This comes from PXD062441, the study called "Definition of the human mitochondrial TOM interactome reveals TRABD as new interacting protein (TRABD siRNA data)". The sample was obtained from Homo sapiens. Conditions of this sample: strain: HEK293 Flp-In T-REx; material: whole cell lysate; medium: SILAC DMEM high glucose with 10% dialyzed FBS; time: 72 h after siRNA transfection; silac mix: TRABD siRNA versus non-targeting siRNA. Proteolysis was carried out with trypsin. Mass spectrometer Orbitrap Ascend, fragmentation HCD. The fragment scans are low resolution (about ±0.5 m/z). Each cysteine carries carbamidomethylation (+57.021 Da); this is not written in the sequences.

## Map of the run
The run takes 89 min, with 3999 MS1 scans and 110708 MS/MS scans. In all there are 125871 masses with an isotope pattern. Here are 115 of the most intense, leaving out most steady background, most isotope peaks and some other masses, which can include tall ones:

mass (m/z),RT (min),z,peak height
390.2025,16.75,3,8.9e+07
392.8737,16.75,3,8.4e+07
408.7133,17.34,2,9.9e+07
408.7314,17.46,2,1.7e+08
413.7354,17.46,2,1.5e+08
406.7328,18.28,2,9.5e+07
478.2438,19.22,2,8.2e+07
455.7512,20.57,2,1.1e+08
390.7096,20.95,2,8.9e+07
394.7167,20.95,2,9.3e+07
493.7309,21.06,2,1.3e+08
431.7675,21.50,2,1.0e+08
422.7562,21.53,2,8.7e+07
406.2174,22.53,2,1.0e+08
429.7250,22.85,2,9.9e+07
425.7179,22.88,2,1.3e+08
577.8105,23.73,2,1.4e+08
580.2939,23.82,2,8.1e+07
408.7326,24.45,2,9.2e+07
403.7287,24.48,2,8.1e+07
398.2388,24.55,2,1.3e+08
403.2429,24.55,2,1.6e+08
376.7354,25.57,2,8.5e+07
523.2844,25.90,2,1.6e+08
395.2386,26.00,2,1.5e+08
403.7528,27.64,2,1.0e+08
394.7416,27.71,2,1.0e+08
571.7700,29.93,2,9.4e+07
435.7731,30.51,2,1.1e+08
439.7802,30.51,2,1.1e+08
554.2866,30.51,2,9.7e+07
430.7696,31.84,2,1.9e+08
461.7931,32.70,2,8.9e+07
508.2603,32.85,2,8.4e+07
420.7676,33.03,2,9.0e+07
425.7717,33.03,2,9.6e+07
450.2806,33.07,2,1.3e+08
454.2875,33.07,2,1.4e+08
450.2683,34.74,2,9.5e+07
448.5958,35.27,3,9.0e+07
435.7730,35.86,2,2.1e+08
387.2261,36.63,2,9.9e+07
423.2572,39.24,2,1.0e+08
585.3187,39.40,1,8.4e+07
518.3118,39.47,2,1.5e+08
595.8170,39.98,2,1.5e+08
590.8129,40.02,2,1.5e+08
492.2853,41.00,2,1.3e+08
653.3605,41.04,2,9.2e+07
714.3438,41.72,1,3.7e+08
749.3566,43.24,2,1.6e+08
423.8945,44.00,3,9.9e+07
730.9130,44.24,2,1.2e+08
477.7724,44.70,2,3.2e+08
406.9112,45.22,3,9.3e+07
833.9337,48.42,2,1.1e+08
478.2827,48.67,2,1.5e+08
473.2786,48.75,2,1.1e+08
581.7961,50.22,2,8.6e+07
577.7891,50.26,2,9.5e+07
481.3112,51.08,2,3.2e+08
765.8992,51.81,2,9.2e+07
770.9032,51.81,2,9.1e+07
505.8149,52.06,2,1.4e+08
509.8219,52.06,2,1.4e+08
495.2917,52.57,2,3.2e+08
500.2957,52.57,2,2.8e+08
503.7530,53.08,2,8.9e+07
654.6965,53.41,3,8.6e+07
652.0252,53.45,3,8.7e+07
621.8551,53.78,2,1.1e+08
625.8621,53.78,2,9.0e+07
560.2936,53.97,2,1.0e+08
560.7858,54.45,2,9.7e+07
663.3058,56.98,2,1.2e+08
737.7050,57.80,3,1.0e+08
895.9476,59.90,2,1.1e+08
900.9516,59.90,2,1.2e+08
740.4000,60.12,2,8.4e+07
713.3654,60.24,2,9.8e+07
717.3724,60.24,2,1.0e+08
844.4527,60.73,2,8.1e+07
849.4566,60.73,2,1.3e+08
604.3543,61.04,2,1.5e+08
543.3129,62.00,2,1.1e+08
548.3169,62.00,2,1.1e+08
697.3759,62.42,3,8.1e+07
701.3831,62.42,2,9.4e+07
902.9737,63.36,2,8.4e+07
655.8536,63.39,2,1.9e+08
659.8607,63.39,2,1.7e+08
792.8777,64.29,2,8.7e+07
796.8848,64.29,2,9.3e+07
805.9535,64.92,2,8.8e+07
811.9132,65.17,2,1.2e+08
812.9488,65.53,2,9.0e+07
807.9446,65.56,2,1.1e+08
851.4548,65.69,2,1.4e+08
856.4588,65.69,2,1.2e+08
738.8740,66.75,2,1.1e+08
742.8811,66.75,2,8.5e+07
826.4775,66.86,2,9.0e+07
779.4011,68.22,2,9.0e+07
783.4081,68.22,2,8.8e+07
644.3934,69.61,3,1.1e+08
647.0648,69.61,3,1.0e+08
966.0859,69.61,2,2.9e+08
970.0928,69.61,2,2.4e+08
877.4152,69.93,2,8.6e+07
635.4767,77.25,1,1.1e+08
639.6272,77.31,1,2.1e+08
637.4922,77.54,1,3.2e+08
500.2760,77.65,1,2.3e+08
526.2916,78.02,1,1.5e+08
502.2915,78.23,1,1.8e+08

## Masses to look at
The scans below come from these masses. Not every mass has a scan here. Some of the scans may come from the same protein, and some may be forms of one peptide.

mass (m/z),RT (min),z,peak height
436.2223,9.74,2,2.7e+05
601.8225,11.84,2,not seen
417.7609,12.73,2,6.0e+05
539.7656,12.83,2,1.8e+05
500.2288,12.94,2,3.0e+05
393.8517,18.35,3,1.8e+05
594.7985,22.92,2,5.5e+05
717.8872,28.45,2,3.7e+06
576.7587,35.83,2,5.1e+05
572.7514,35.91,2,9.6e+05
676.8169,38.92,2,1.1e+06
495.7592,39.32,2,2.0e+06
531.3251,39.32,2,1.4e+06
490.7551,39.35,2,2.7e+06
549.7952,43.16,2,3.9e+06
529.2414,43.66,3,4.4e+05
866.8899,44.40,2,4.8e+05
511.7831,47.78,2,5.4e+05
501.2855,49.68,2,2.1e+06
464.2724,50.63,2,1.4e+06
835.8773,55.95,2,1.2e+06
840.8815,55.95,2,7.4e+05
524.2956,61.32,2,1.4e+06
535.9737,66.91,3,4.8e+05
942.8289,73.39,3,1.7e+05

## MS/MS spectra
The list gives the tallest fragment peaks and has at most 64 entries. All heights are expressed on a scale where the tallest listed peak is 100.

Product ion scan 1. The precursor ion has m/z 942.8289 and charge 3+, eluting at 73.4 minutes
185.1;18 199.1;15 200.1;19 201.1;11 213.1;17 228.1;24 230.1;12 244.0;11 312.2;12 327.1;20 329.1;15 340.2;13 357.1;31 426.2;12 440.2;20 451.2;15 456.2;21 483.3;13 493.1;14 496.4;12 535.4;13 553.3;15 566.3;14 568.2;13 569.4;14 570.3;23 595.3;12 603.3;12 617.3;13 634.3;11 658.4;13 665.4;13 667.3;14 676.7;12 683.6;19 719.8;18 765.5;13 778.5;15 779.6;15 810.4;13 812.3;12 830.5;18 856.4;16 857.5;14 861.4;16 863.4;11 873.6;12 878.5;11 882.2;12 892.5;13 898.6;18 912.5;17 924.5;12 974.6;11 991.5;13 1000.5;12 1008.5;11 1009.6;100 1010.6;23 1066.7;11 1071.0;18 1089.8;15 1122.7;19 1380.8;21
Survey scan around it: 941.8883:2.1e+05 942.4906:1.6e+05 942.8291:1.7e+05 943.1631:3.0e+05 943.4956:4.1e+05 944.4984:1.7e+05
Candidates, best first:
#1 NLEVLNFFNNQIEELPTQISSLQK[Label:13C(6)15N(2)] (confidence 0.99)
What each peak is:
  200.1 a2
  228.1 b2
  340.2 b3-NH3
  357.1 b3
  456.2 b4
  483.3 y4
  553.3 y5-NH3
  569.4 b5
  570.3 y5
  665.4 b6-H2O or y6-H2O
  779.6 b13-H2O^2+
  830.5 b7
  912.5 y8
  1008.5 b17^2+
  1009.6 y9
  1010.6 y9 iso1
  1122.7 y10
  1380.8 y12

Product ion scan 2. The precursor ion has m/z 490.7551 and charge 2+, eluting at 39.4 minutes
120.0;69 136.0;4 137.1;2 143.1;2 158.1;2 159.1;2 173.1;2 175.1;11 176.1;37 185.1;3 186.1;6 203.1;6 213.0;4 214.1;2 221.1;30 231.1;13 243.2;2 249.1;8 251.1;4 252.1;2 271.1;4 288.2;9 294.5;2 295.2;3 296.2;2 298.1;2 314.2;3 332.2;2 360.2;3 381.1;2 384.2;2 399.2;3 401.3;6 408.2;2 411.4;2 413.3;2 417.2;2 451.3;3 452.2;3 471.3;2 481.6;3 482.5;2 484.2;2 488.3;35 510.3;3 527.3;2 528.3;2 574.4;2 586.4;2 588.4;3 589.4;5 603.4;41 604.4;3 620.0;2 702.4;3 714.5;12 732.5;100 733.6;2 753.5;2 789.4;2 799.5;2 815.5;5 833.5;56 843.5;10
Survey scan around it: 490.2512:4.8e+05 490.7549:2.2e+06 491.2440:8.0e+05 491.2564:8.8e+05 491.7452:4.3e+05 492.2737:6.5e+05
Candidates, best first:
#1 FTEDSLLR (confidence 0.99)
What each peak is:
  158.1 y1-NH3
  175.1 y1
  221.1 a2
  231.1 b2-H2O
  249.1 b2
  271.1 y2-NH3
  288.2 y2
  360.2 b3-H2O
  401.3 y3
  488.3 y4
  603.4 y5
  604.4 y5 iso1
  714.5 y6-H2O
  732.5 y6
  733.6 y6 iso1
  815.5 y7-H2O
  833.5 y7

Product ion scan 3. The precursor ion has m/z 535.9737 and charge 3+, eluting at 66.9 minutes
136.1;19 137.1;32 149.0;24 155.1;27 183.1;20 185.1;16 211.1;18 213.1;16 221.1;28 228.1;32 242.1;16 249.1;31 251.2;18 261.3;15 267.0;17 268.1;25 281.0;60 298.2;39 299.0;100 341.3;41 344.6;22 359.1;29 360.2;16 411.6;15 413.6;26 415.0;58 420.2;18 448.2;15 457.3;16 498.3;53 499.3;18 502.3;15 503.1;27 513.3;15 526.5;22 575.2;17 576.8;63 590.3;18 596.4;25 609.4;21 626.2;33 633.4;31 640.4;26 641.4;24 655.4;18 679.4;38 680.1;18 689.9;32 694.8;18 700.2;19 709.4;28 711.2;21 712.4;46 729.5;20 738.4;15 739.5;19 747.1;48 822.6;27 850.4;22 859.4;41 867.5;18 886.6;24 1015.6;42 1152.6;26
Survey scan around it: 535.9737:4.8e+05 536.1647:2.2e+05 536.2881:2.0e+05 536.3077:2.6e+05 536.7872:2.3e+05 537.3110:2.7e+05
Candidates, best first:
#1 LNLLHEFLQTEIK[Label:13C(6)15N(2)] (confidence 0.99)
What each peak is:
  137.1 y1-H2O
  155.1 y1
  228.1 b2
  251.2 y2-NH3
  268.1 y2
  341.3 b3
  498.3 y4
  499.3 y4 iso1
  576.8 y9^2+
  596.4 b10-H2O^2+
  626.2 y5
  633.4 y10^2+
  689.9 y11^2+
  739.5 y6
  747.1 y12^2+
  867.5 b7
  886.6 y7
  1015.6 y8
  1152.6 y9

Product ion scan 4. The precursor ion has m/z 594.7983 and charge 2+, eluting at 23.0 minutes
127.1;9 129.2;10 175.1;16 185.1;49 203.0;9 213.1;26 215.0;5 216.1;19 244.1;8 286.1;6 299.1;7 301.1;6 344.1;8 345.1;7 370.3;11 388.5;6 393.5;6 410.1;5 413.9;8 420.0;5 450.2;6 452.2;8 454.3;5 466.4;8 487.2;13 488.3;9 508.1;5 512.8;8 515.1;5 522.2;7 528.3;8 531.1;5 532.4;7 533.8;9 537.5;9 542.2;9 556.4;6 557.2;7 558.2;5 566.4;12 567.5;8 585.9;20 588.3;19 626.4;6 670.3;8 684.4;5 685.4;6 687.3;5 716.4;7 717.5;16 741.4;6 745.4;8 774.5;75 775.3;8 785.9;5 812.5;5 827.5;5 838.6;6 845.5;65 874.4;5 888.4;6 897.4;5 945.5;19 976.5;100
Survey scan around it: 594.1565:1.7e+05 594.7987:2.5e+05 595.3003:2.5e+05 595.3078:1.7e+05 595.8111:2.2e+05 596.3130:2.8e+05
Candidates, best first:
#1 LVMAGETTNSR[Label:13C(6)15N(4)] (confidence 0.99)
What each peak is:
  185.1 y1 or a2
  213.1 b2
  344.1 b3
  454.3 b5-H2O
  487.2 y4
  585.9 p-H2O^2+
  588.3 y5
  684.4 b7-H2O
  717.5 y6
  774.5 y7
  775.3 y7 iso1
  827.5 y8-H2O
  845.5 y8
  976.5 y9

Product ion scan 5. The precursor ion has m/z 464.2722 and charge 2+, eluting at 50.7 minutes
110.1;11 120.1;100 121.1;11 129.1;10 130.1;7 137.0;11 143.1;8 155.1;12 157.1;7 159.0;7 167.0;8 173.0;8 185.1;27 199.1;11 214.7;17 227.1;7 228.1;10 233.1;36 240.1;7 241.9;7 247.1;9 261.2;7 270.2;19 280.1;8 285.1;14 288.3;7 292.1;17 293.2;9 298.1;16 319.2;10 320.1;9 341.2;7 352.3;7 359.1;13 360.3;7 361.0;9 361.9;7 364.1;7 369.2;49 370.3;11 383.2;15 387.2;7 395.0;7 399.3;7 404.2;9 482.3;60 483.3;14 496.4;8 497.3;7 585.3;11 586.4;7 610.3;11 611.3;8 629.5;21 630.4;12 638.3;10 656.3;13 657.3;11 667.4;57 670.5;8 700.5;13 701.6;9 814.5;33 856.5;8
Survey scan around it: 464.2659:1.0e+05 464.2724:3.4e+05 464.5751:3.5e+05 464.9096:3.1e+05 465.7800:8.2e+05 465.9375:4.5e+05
Candidates, best first:
#1 LFGNILDK[Label:13C(6)15N(2)] (confidence 0.99)
What each peak is:
  120.1 imm. F
  137.0 y1-H2O
  155.1 y1
  233.1 a2
  261.2 b2
  270.2 y2
  383.2 y3
  496.4 y4
  610.3 y5
  667.4 y6
  814.5 y7

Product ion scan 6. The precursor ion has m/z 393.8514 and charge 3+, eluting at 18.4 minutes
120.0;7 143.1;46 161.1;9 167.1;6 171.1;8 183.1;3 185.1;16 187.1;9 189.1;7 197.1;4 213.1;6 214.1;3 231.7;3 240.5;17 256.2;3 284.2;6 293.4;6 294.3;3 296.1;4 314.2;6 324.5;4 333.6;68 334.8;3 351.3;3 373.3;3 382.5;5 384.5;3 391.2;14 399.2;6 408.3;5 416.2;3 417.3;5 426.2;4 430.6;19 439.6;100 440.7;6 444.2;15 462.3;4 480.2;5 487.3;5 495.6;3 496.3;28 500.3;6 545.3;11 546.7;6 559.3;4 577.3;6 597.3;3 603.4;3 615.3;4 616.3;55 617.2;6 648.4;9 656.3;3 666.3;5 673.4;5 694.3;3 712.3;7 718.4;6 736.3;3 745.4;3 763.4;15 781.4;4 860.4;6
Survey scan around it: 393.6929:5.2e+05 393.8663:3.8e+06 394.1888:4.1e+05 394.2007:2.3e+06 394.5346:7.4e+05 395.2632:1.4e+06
Candidates, best first:
#1 SFEDPPNHAR[Label:13C(6)15N(4)] (confidence 0.65)
What each peak is:
  120.0 imm. F
  185.1 y1
  256.2 y2
  351.3 y6^2+
  546.7 y9^2+
  673.4 b6

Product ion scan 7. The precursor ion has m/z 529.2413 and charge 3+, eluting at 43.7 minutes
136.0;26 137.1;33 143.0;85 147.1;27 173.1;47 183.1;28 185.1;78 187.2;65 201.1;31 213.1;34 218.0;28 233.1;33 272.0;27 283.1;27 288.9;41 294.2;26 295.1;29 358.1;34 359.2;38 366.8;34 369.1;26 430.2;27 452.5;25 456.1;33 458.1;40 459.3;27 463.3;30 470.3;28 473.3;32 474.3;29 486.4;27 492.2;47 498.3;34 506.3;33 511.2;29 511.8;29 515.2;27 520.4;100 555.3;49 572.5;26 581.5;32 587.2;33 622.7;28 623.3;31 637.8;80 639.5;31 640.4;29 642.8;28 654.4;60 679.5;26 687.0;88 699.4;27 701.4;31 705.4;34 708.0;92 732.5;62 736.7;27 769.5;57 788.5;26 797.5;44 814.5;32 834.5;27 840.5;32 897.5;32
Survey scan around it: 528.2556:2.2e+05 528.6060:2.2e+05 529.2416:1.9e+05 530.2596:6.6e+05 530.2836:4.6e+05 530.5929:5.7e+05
Candidates, best first:
#1 DPVTIDCGHVFCR[Label:13C(6)15N(4)] (confidence 0.99)
What each peak is:
  185.1 y1
  213.1 b2
  294.2 b3-H2O
  430.2 b8^2+
  473.3 y7^2+
  492.2 y3
  498.3 b9^2+
  587.2 y9^2+
  637.8 y10^2+
  701.4 b12^2+

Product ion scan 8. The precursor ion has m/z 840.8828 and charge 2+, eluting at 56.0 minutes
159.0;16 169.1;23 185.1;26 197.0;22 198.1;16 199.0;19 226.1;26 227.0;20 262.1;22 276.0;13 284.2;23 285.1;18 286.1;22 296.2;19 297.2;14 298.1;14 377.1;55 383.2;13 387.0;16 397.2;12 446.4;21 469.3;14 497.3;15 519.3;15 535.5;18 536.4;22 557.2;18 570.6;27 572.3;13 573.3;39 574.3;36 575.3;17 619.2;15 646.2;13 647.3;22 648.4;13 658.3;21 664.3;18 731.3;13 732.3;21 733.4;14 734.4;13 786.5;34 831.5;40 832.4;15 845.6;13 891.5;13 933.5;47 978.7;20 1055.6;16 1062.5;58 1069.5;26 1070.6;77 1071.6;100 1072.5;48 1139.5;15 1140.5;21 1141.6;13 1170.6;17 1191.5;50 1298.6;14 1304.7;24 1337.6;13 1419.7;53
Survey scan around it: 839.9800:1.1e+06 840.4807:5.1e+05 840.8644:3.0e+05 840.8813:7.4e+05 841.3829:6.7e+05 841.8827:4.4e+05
Candidates, best first:
#1 TCDLEEFQTCLVR[Label:13C(6)15N(4)] (confidence 0.99)
What each peak is:
  185.1 y1
  262.1 b2
  284.2 y2
  377.1 b3
  397.2 y3
  557.2 y4
  619.2 b5
  658.3 y5
  786.5 y6
  831.5 p-H2O^2+
  933.5 y7
  1062.5 y8
  1191.5 y9
  1304.7 y10
  1419.7 y11

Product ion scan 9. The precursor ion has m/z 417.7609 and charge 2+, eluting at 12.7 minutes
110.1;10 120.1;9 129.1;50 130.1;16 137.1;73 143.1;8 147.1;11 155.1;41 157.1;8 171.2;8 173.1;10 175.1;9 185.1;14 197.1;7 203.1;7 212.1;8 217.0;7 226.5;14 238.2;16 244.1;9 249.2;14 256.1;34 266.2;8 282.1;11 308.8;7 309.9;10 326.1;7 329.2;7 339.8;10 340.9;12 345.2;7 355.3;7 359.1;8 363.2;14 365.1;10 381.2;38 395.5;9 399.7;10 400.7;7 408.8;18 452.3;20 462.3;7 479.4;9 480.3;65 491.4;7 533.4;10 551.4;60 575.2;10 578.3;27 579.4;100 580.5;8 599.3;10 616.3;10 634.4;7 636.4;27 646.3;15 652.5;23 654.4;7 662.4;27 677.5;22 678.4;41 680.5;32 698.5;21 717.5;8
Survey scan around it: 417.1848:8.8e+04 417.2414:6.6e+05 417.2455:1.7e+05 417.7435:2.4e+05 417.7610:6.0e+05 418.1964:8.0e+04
Candidates, best first:
#1 VR[Label:13C(6)15N(4)]DVVTK[Label:13C(6)15N(2)] (confidence 0.99)
What each peak is:
  137.1 y1-H2O
  155.1 y1
  238.2 a2 or y2-H2O
  249.2 b2-NH3
  256.1 y2
  266.2 b2
  355.3 y3
  363.2 b3-H2O
  381.2 b3
  408.8 p-H2O^2+
  452.3 a4
  462.3 b4-H2O
  480.3 b4
  579.4 b5
  580.5 b5 iso1
  662.4 b6-H2O
  680.5 b6
  717.5 y6-H2O

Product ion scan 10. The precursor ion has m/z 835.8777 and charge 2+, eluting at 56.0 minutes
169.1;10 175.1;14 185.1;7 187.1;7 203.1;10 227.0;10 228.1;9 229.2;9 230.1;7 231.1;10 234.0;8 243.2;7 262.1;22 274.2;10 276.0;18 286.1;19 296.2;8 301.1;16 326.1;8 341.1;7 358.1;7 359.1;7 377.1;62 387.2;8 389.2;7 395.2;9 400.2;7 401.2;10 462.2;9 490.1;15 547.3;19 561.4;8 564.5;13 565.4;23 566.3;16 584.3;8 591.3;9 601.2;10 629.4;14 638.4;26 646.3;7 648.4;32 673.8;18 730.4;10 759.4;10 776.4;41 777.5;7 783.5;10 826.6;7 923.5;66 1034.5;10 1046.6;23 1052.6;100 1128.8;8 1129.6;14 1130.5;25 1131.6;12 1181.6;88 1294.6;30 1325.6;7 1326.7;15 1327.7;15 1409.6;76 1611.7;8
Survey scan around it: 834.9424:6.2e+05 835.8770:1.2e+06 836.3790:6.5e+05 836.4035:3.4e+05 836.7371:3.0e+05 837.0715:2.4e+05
Relative to scan 8, the neutral mass is about 10.01 Da lighter. The peaks in common include scan 8's b2 and b3. Moved by the same mass: that scan's y1 to 175.1, y2 to 274.2, y3 to 387.2, y4 to 547.3, y5 to 648.4.
Candidates, best first:
#1 TCDLEEFQTCLVR (confidence 0.99)
What each peak is:
  175.1 y1
  234.0 a2
  262.1 b2
  274.2 y2
  377.1 b3
  387.2 y3
  389.2 y6^2+
  462.2 a4
  490.1 b4
  547.3 y4
  591.3 a5 or y9^2+
  601.2 b5-H2O
  648.4 y5
  730.4 b6-H2O
  759.4 y6-NH3
  776.4 y6
  777.5 y6 iso1
  923.5 y7
  1034.5 y8-H2O
  1052.6 y8
  1181.6 y9
  1294.6 y10
  1409.6 y11

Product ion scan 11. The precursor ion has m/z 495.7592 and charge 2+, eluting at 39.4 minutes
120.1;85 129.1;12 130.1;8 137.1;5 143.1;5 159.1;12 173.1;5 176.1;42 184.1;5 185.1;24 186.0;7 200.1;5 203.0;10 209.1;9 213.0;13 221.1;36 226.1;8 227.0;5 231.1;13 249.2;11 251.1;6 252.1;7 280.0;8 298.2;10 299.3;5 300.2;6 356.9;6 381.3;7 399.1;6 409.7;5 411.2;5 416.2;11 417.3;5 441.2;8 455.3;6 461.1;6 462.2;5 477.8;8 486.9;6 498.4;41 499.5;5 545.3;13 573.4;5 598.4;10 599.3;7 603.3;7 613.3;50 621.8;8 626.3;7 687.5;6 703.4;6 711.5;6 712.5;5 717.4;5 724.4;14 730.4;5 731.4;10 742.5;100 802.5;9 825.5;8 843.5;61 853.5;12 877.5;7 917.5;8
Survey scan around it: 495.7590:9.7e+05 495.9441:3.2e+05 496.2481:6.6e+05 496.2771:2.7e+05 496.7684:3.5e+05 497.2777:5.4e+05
Compared with scan 2, the neutral mass is about 10.01 Da heavier. Recurring here: that scan's b2. Shifted by that mass: that scan's y1 to 185.1, y2 to 298.2, y3 to 411.2, y4 to 498.4, y5 to 613.3.
Candidates, best first:
#1 FTEDSLLR[Label:13C(6)15N(4)] (confidence 0.99)
What each peak is:
  185.1 y1
  221.1 a2
  231.1 b2-H2O
  249.2 b2
  298.2 y2
  411.2 y3
  486.9 p-H2O^2+
  498.4 y4
  499.5 y4 iso1
  613.3 y5
  724.4 y6-H2O
  742.5 y6
  825.5 y7-H2O
  843.5 y7

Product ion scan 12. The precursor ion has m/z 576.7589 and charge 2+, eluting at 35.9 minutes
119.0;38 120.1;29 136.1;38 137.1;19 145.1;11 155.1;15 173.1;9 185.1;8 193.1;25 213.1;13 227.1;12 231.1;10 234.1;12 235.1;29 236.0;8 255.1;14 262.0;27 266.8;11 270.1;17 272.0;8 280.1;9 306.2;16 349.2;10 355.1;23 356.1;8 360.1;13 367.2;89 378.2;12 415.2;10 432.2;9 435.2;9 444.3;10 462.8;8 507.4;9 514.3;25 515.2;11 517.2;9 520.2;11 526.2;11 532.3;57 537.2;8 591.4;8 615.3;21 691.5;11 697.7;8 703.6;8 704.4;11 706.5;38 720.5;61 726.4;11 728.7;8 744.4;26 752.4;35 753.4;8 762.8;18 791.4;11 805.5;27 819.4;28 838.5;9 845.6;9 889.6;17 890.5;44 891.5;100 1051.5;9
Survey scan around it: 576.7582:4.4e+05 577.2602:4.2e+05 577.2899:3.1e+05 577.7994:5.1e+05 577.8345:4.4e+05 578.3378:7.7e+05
Candidates, best first:
#1 TCFETFPDK[Label:13C(6)15N(2)] (confidence 0.99)
What each peak is:
  120.1 imm. F
  155.1 y1
  234.1 a2
  262.0 b2
  270.1 y2
  349.2 y3-H2O
  367.2 y3
  514.3 y4
  515.2 y4 iso1
  520.2 b4-H2O
  526.2 y8^2+
  615.3 y5
  744.4 y6
  891.5 y7
  1051.5 y8

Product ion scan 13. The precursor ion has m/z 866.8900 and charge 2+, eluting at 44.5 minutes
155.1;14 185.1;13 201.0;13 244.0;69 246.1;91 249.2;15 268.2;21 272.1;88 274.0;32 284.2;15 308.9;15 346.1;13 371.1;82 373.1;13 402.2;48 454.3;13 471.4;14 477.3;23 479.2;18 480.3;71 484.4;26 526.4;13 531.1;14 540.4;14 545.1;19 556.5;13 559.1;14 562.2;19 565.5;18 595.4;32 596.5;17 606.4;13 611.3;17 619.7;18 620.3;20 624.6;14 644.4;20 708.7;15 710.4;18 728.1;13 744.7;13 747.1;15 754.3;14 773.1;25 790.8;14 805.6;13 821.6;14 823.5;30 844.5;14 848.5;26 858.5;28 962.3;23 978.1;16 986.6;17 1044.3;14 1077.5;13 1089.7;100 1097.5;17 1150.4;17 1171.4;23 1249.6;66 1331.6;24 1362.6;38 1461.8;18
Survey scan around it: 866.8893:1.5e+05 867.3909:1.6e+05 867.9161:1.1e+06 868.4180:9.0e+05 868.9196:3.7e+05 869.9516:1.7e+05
Candidates, best first:
#1 CIQCGQYLDDPDLK[Label:13C(6)15N(2)] (confidence 0.99)
What each peak is:
  155.1 y1
  246.1 a2
  268.2 y2
  274.0 b2
  402.2 b3
  480.3 y4
  562.2 b4
  595.4 y5
  710.4 y6
  823.5 y7
  986.6 y8
  1331.6 y11

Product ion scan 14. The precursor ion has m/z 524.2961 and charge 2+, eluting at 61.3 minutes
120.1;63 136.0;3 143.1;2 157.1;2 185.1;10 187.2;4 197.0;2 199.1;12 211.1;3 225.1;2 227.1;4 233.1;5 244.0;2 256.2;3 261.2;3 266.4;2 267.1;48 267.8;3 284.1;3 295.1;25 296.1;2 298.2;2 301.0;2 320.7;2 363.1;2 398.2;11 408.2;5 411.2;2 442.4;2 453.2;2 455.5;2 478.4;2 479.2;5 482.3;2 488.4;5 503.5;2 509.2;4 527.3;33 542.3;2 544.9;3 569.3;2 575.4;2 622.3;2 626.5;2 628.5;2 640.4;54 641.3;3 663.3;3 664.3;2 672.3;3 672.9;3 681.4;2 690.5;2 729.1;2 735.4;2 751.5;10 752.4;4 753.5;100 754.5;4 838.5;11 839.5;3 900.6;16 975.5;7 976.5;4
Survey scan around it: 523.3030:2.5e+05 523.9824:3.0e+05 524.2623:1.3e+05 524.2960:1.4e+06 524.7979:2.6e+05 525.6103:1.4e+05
Candidates, best first:
#1 FFLLENVR[Label:13C(6)15N(4)] (confidence 0.99)
What each peak is:
  185.1 y1
  267.1 a2
  284.1 y2
  295.1 b2
  398.2 y3
  408.2 b3
  509.2 y4-H2O
  527.3 y4
  640.4 y5
  641.3 y5 iso1
  735.4 y6-H2O
  753.5 y6
  754.5 y6 iso1
  900.6 y7

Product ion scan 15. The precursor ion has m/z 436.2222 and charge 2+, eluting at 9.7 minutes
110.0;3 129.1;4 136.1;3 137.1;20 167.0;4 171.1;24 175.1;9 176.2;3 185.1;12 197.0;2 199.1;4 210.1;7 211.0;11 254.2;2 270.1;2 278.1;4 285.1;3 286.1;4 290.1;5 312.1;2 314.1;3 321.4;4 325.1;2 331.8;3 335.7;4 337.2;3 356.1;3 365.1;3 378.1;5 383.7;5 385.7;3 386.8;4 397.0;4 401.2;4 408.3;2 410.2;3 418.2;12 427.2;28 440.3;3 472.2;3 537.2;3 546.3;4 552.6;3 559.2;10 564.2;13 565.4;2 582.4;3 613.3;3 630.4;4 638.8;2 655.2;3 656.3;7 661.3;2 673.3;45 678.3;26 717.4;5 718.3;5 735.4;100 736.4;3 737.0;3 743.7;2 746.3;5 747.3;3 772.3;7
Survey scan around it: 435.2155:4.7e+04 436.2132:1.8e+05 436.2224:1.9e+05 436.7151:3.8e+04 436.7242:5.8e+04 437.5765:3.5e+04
Candidates, best first:
#1 K[Label:13C(6)15N(2)]GNYSER[Label:13C(6)15N(4)] (confidence 0.99)
What each peak is:
  136.1 imm. Y
  185.1 y1
  290.1 b3-H2O
  314.1 y2
  401.2 y3
  427.2 p-H2O^2+
  546.3 y4-H2O
  564.2 y4
  565.4 y4 iso1
  661.3 y5-NH3
  678.3 y5
  717.4 y6-H2O
  718.3 y6-NH3
  735.4 y6
  736.4 y6 iso1

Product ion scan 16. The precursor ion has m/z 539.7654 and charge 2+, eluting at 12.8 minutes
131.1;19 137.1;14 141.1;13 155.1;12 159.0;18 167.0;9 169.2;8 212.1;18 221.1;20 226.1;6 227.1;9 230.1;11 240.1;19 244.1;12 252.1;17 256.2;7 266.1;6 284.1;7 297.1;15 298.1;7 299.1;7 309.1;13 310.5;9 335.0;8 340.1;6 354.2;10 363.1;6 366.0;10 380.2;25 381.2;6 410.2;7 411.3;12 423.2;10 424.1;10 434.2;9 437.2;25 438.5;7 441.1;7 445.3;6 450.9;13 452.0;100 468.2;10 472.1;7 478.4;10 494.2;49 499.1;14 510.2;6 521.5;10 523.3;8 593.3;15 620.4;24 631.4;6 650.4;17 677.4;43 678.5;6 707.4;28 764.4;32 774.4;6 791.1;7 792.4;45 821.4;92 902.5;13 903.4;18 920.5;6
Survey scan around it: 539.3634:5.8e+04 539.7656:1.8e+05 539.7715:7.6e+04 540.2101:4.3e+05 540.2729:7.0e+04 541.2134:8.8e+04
Candidates, best first:
#1 SAQDGPAPAEK[Label:13C(6)15N(2)] (confidence 0.99)
What each peak is:
  131.1 a2
  137.1 y1-H2O
  141.1 b2-H2O
  155.1 y1
  159.0 b2
  266.1 y2-H2O
  284.1 y2
  441.1 b5-H2O
  523.3 y5
  620.4 y6
  677.4 y7
  678.5 y7 iso1
  774.4 y8-H2O
  792.4 y8
  903.4 y9-NH3
  920.5 y9

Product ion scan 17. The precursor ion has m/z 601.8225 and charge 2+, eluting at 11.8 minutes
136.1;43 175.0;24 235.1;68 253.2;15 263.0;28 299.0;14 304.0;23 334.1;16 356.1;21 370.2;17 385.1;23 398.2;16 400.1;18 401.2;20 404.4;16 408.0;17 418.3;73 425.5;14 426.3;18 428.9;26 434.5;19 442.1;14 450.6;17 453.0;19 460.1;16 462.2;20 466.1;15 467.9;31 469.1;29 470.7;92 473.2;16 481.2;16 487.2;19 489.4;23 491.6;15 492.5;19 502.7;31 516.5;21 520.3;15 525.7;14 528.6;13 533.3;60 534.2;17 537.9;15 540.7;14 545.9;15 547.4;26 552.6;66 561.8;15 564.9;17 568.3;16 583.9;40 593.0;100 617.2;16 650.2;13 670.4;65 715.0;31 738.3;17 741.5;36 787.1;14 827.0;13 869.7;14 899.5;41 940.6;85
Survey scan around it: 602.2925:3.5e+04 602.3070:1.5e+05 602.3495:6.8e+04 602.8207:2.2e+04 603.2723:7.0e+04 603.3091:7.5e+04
Candidates, best first:
#1 YVAQAHDK[Label:13C(6)15N(2)]PR[Label:13C(6)15N(4)] (confidence 0.99)
What each peak is:
  235.1 a2
  263.0 b2
  334.1 b3
  418.3 y3
  462.2 b4
  470.7 y8^2+
  520.3 y9^2+
  533.3 y4 or b5
  593.0 p-H2O^2+
  670.4 y5
  741.5 y6
  940.6 y8

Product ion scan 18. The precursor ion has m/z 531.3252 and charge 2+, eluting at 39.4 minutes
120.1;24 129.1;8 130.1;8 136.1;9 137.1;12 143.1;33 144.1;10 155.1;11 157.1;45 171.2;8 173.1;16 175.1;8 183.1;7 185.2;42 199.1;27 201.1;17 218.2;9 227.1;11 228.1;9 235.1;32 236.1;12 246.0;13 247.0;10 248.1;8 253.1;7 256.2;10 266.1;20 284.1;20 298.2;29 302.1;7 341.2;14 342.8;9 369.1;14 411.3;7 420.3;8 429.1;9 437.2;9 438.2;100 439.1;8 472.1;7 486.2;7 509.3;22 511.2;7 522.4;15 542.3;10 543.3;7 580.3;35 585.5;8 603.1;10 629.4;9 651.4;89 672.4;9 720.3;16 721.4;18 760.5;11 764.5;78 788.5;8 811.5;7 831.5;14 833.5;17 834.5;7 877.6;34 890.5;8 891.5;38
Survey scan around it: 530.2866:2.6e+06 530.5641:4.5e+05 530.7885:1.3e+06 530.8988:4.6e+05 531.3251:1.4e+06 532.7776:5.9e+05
Candidates, best first:
#1 AIILAAAPGEK[Label:13C(6)15N(2)] (confidence 0.99)
What each peak is:
  137.1 y1-H2O
  155.1 y1
  157.1 a2
  185.2 b2
  284.1 y2
  298.2 b3
  341.2 y3
  411.3 b4
  420.3 y4-H2O
  438.2 y4
  439.1 y4 iso1
  509.3 y5
  522.4 p-H2O^2+
  580.3 y6
  651.4 y7
  721.4 b8
  760.5 b9-H2O
  764.5 y8
  877.6 y9

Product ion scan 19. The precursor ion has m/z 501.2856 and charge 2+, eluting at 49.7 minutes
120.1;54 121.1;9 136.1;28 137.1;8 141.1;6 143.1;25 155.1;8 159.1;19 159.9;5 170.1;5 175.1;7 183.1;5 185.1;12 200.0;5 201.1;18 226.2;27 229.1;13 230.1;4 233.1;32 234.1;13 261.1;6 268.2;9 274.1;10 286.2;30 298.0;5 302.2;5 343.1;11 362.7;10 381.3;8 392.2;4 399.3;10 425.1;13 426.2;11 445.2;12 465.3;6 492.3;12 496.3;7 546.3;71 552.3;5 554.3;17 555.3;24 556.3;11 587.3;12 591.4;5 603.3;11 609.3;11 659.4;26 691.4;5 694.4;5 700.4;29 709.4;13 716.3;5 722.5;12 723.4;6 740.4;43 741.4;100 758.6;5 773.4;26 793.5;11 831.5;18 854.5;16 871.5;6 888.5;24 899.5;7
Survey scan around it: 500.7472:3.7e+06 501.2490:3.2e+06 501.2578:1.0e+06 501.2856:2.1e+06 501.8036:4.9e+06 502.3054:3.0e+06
Candidates, best first:
#1 LDNIFLTR[Label:13C(6)15N(4)] (confidence 0.99)
What each peak is:
  120.1 imm. F
  185.1 y1
  201.1 a2
  229.1 b2
  268.2 y2-H2O
  286.2 y2
  343.1 b3
  399.3 y3
  492.3 p-H2O^2+
  546.3 y4
  603.3 b5
  659.4 y5
  716.3 b6
  773.4 y6
  871.5 y7-NH3
  888.5 y7

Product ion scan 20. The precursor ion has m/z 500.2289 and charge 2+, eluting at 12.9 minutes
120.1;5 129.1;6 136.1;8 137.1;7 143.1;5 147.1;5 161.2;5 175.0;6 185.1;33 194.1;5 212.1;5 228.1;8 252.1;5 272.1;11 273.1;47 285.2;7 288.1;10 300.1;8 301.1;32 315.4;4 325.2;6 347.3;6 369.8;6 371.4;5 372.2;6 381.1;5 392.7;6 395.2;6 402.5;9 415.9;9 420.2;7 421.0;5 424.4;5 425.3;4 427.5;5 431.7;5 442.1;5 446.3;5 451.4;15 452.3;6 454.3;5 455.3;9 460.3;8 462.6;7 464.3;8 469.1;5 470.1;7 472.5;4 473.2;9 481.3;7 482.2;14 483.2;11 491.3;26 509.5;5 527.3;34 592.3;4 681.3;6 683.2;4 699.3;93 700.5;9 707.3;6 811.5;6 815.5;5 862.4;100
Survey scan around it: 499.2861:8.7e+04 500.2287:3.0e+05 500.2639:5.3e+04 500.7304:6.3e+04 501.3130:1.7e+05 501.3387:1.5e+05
Candidates, best first:
#1 HYGDQVDR[Label:13C(6)15N(4)] (confidence 0.98)
What each peak is:
  136.1 imm. Y
  185.1 y1
  228.1 b4-H2O^2+
  273.1 a2
  300.1 y2
  301.1 b2
  455.3 b4-H2O
  473.2 b4
  491.3 p-H2O^2+
  527.3 y4
  681.3 y6-H2O
  699.3 y6
  700.5 y6 iso1
  862.4 y7

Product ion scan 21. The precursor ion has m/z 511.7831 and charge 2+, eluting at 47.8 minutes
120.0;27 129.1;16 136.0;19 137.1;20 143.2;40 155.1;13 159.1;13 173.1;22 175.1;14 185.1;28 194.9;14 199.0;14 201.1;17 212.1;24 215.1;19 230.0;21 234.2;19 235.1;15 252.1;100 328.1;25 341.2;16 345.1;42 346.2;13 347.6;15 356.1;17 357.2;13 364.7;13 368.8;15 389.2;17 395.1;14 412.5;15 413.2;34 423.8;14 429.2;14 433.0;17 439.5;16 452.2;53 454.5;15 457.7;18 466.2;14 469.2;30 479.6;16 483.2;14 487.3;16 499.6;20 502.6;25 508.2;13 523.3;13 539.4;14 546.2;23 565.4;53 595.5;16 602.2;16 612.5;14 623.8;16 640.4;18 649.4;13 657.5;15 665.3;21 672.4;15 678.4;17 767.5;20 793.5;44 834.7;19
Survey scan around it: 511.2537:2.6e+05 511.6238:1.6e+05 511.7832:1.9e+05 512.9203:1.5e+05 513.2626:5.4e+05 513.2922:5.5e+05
Candidates, best first:
#1 DNDLISLPK[Label:13C(6)15N(2)] (confidence 0.99)
What each peak is:
  137.1 y1-H2O
  155.1 y1
  212.1 b2-H2O
  230.0 b2
  252.1 y2
  328.1 b3-NH3
  345.1 b3
  452.2 y4
  454.5 y8^2+
  565.4 y5
  678.4 y6
  793.5 y7

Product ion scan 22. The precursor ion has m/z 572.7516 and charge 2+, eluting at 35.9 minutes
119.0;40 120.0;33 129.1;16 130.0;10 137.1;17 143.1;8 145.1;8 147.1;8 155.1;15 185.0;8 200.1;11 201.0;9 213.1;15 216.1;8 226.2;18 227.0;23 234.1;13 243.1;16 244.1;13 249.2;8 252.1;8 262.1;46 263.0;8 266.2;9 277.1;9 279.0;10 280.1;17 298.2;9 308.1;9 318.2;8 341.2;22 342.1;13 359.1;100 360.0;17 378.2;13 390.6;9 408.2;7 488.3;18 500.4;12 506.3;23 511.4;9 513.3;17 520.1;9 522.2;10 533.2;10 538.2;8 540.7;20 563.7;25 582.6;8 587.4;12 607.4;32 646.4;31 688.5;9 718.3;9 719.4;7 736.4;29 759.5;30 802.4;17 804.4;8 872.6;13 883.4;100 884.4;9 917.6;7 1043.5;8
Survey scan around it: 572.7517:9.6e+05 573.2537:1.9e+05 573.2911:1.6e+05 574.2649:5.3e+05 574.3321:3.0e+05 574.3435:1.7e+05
Against scan 12, this peptide measures about 8.01 Da lighter. Shifted by that mass: that scan's y1 to 147.1, y3 to 359.1, y4 to 506.3, y5 to 607.4, y6 to 736.4.
Candidates, best first:
#1 TCFETFPDK (confidence 0.99)
What each peak is:
  129.1 y1-H2O
  147.1 y1
  234.1 a2
  262.1 b2 or y2
  341.2 y3-H2O
  359.1 y3
  360.0 y3 iso1
  506.3 y4
  520.1 b4-H2O
  522.2 y8^2+
  538.2 b4
  563.7 p-H2O^2+
  607.4 y5
  736.4 y6
  883.4 y7
  884.4 y7 iso1
  1043.5 y8

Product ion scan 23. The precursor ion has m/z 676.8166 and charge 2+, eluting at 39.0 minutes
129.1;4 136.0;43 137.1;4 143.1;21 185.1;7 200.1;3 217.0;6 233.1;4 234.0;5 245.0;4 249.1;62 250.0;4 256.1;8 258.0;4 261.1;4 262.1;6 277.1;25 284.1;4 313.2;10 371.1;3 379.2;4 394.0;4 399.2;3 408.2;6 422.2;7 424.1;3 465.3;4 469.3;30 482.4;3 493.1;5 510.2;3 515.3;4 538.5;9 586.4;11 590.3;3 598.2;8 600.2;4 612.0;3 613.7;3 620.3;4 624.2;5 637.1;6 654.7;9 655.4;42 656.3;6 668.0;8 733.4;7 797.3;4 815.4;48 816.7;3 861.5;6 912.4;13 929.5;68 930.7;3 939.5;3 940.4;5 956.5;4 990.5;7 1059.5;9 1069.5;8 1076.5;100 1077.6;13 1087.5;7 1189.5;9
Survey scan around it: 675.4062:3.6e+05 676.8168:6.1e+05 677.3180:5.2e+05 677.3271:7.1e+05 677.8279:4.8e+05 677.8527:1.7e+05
Candidates, best first:
#1 YLFNCGEGVQR[Label:13C(6)15N(4)] (confidence 0.99)
What each peak is:
  185.1 y1
  249.1 a2
  277.1 b2
  313.2 y2
  408.2 y7^2+
  424.1 b3
  465.3 y8^2+
  469.3 y4
  586.4 y10-H2O^2+
  655.4 y6
  656.3 y6 iso1
  668.0 p-H2O^2+
  797.3 y7-H2O
  815.4 y7
  912.4 y8-NH3
  929.5 y8
  1059.5 y9-NH3
  1076.5 y9
  1077.6 y9 iso1
  1189.5 y10

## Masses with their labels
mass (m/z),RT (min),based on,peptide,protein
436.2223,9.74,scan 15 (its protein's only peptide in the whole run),K[Label:13C(6)15N(2)]GNYSER[Label:13C(6)15N(4)],H2AC4 (or a close relative) (rests on one peptide)
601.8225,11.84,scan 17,YVAQAHDK[Label:13C(6)15N(2)]PR[Label:13C(6)15N(4)],TRAP1
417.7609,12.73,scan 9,VR[Label:13C(6)15N(4)]DVVTK[Label:13C(6)15N(2)],TRAP1
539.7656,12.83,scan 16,SAQDGPAPAEK[Label:13C(6)15N(2)],ELAC2
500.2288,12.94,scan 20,HYGDQVDR[Label:13C(6)15N(4)],ELAC2
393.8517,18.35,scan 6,SFEDPPNHAR[Label:13C(6)15N(4)] (uncertain),"DNMT1, if the peptide is right"
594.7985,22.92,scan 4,LVMAGETTNSR[Label:13C(6)15N(4)],DNMT1
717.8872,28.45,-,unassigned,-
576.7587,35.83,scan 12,TCFETFPDK[Label:13C(6)15N(2)],PYGB
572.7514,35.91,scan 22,TCFETFPDK,PYGB
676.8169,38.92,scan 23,YLFNCGEGVQR[Label:13C(6)15N(4)],ELAC2
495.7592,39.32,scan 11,FTEDSLLR[Label:13C(6)15N(4)],DNMT1
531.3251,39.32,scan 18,AIILAAAPGEK[Label:13C(6)15N(2)],DNMT1
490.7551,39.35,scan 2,FTEDSLLR,DNMT1
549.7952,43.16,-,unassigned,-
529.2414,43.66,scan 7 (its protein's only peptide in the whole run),DPVTIDCGHVFCR[Label:13C(6)15N(4)],TRIM26 (rests on one peptide)
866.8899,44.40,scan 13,CIQCGQYLDDPDLK[Label:13C(6)15N(2)],DNMT1
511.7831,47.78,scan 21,DNDLISLPK[Label:13C(6)15N(2)],RSU1
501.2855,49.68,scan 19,LDNIFLTR[Label:13C(6)15N(4)],ELAC2
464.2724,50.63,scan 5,LFGNILDK[Label:13C(6)15N(2)],DNMT1
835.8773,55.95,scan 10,TCDLEEFQTCLVR,ELAC2
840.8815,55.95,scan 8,TCDLEEFQTCLVR[Label:13C(6)15N(4)],ELAC2
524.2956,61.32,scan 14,FFLLENVR[Label:13C(6)15N(4)],DNMT1
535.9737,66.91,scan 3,LNLLHEFLQTEIK[Label:13C(6)15N(2)],DNMT1
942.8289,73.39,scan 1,NLEVLNFFNNQIEELPTQISSLQK[Label:13C(6)15N(2)],RSU1

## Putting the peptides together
- Scans 1 and 21: 2 peptides of Ras suppressor protein 1 (RSU1, Q15404). These scans cover residues 64-87 and 166-174 of its 277 residues.
- Scans 2, 3, 4, 5, 11, 13, 14 and 18: 7 peptides of DNA (cytosine-5)-methyltransferase 1 (DNMT1, P26358). These scans cover residues 46-58, 353-366, 545-552, 1197-1207, 1262-1269, 1313-1323 and 1565-1572 of its 1616 residues. Scan 6 may belong here too.
- Scans 8, 10, 16, 19, 20 and 23: 5 peptides of Zinc phosphodiesterase ELAC protein 2 (ELAC2, Q9BQ52). These scans cover residues 83-93, 105-112, 466-476, 527-534 and 631-643 of its 826 residues.
- Scans 9 and 17: 2 peptides of Heat shock protein 75 kDa, mitochondrial (TRAP1, Q12931). These scans cover residues 270-276 and 317-326 of its 704 residues.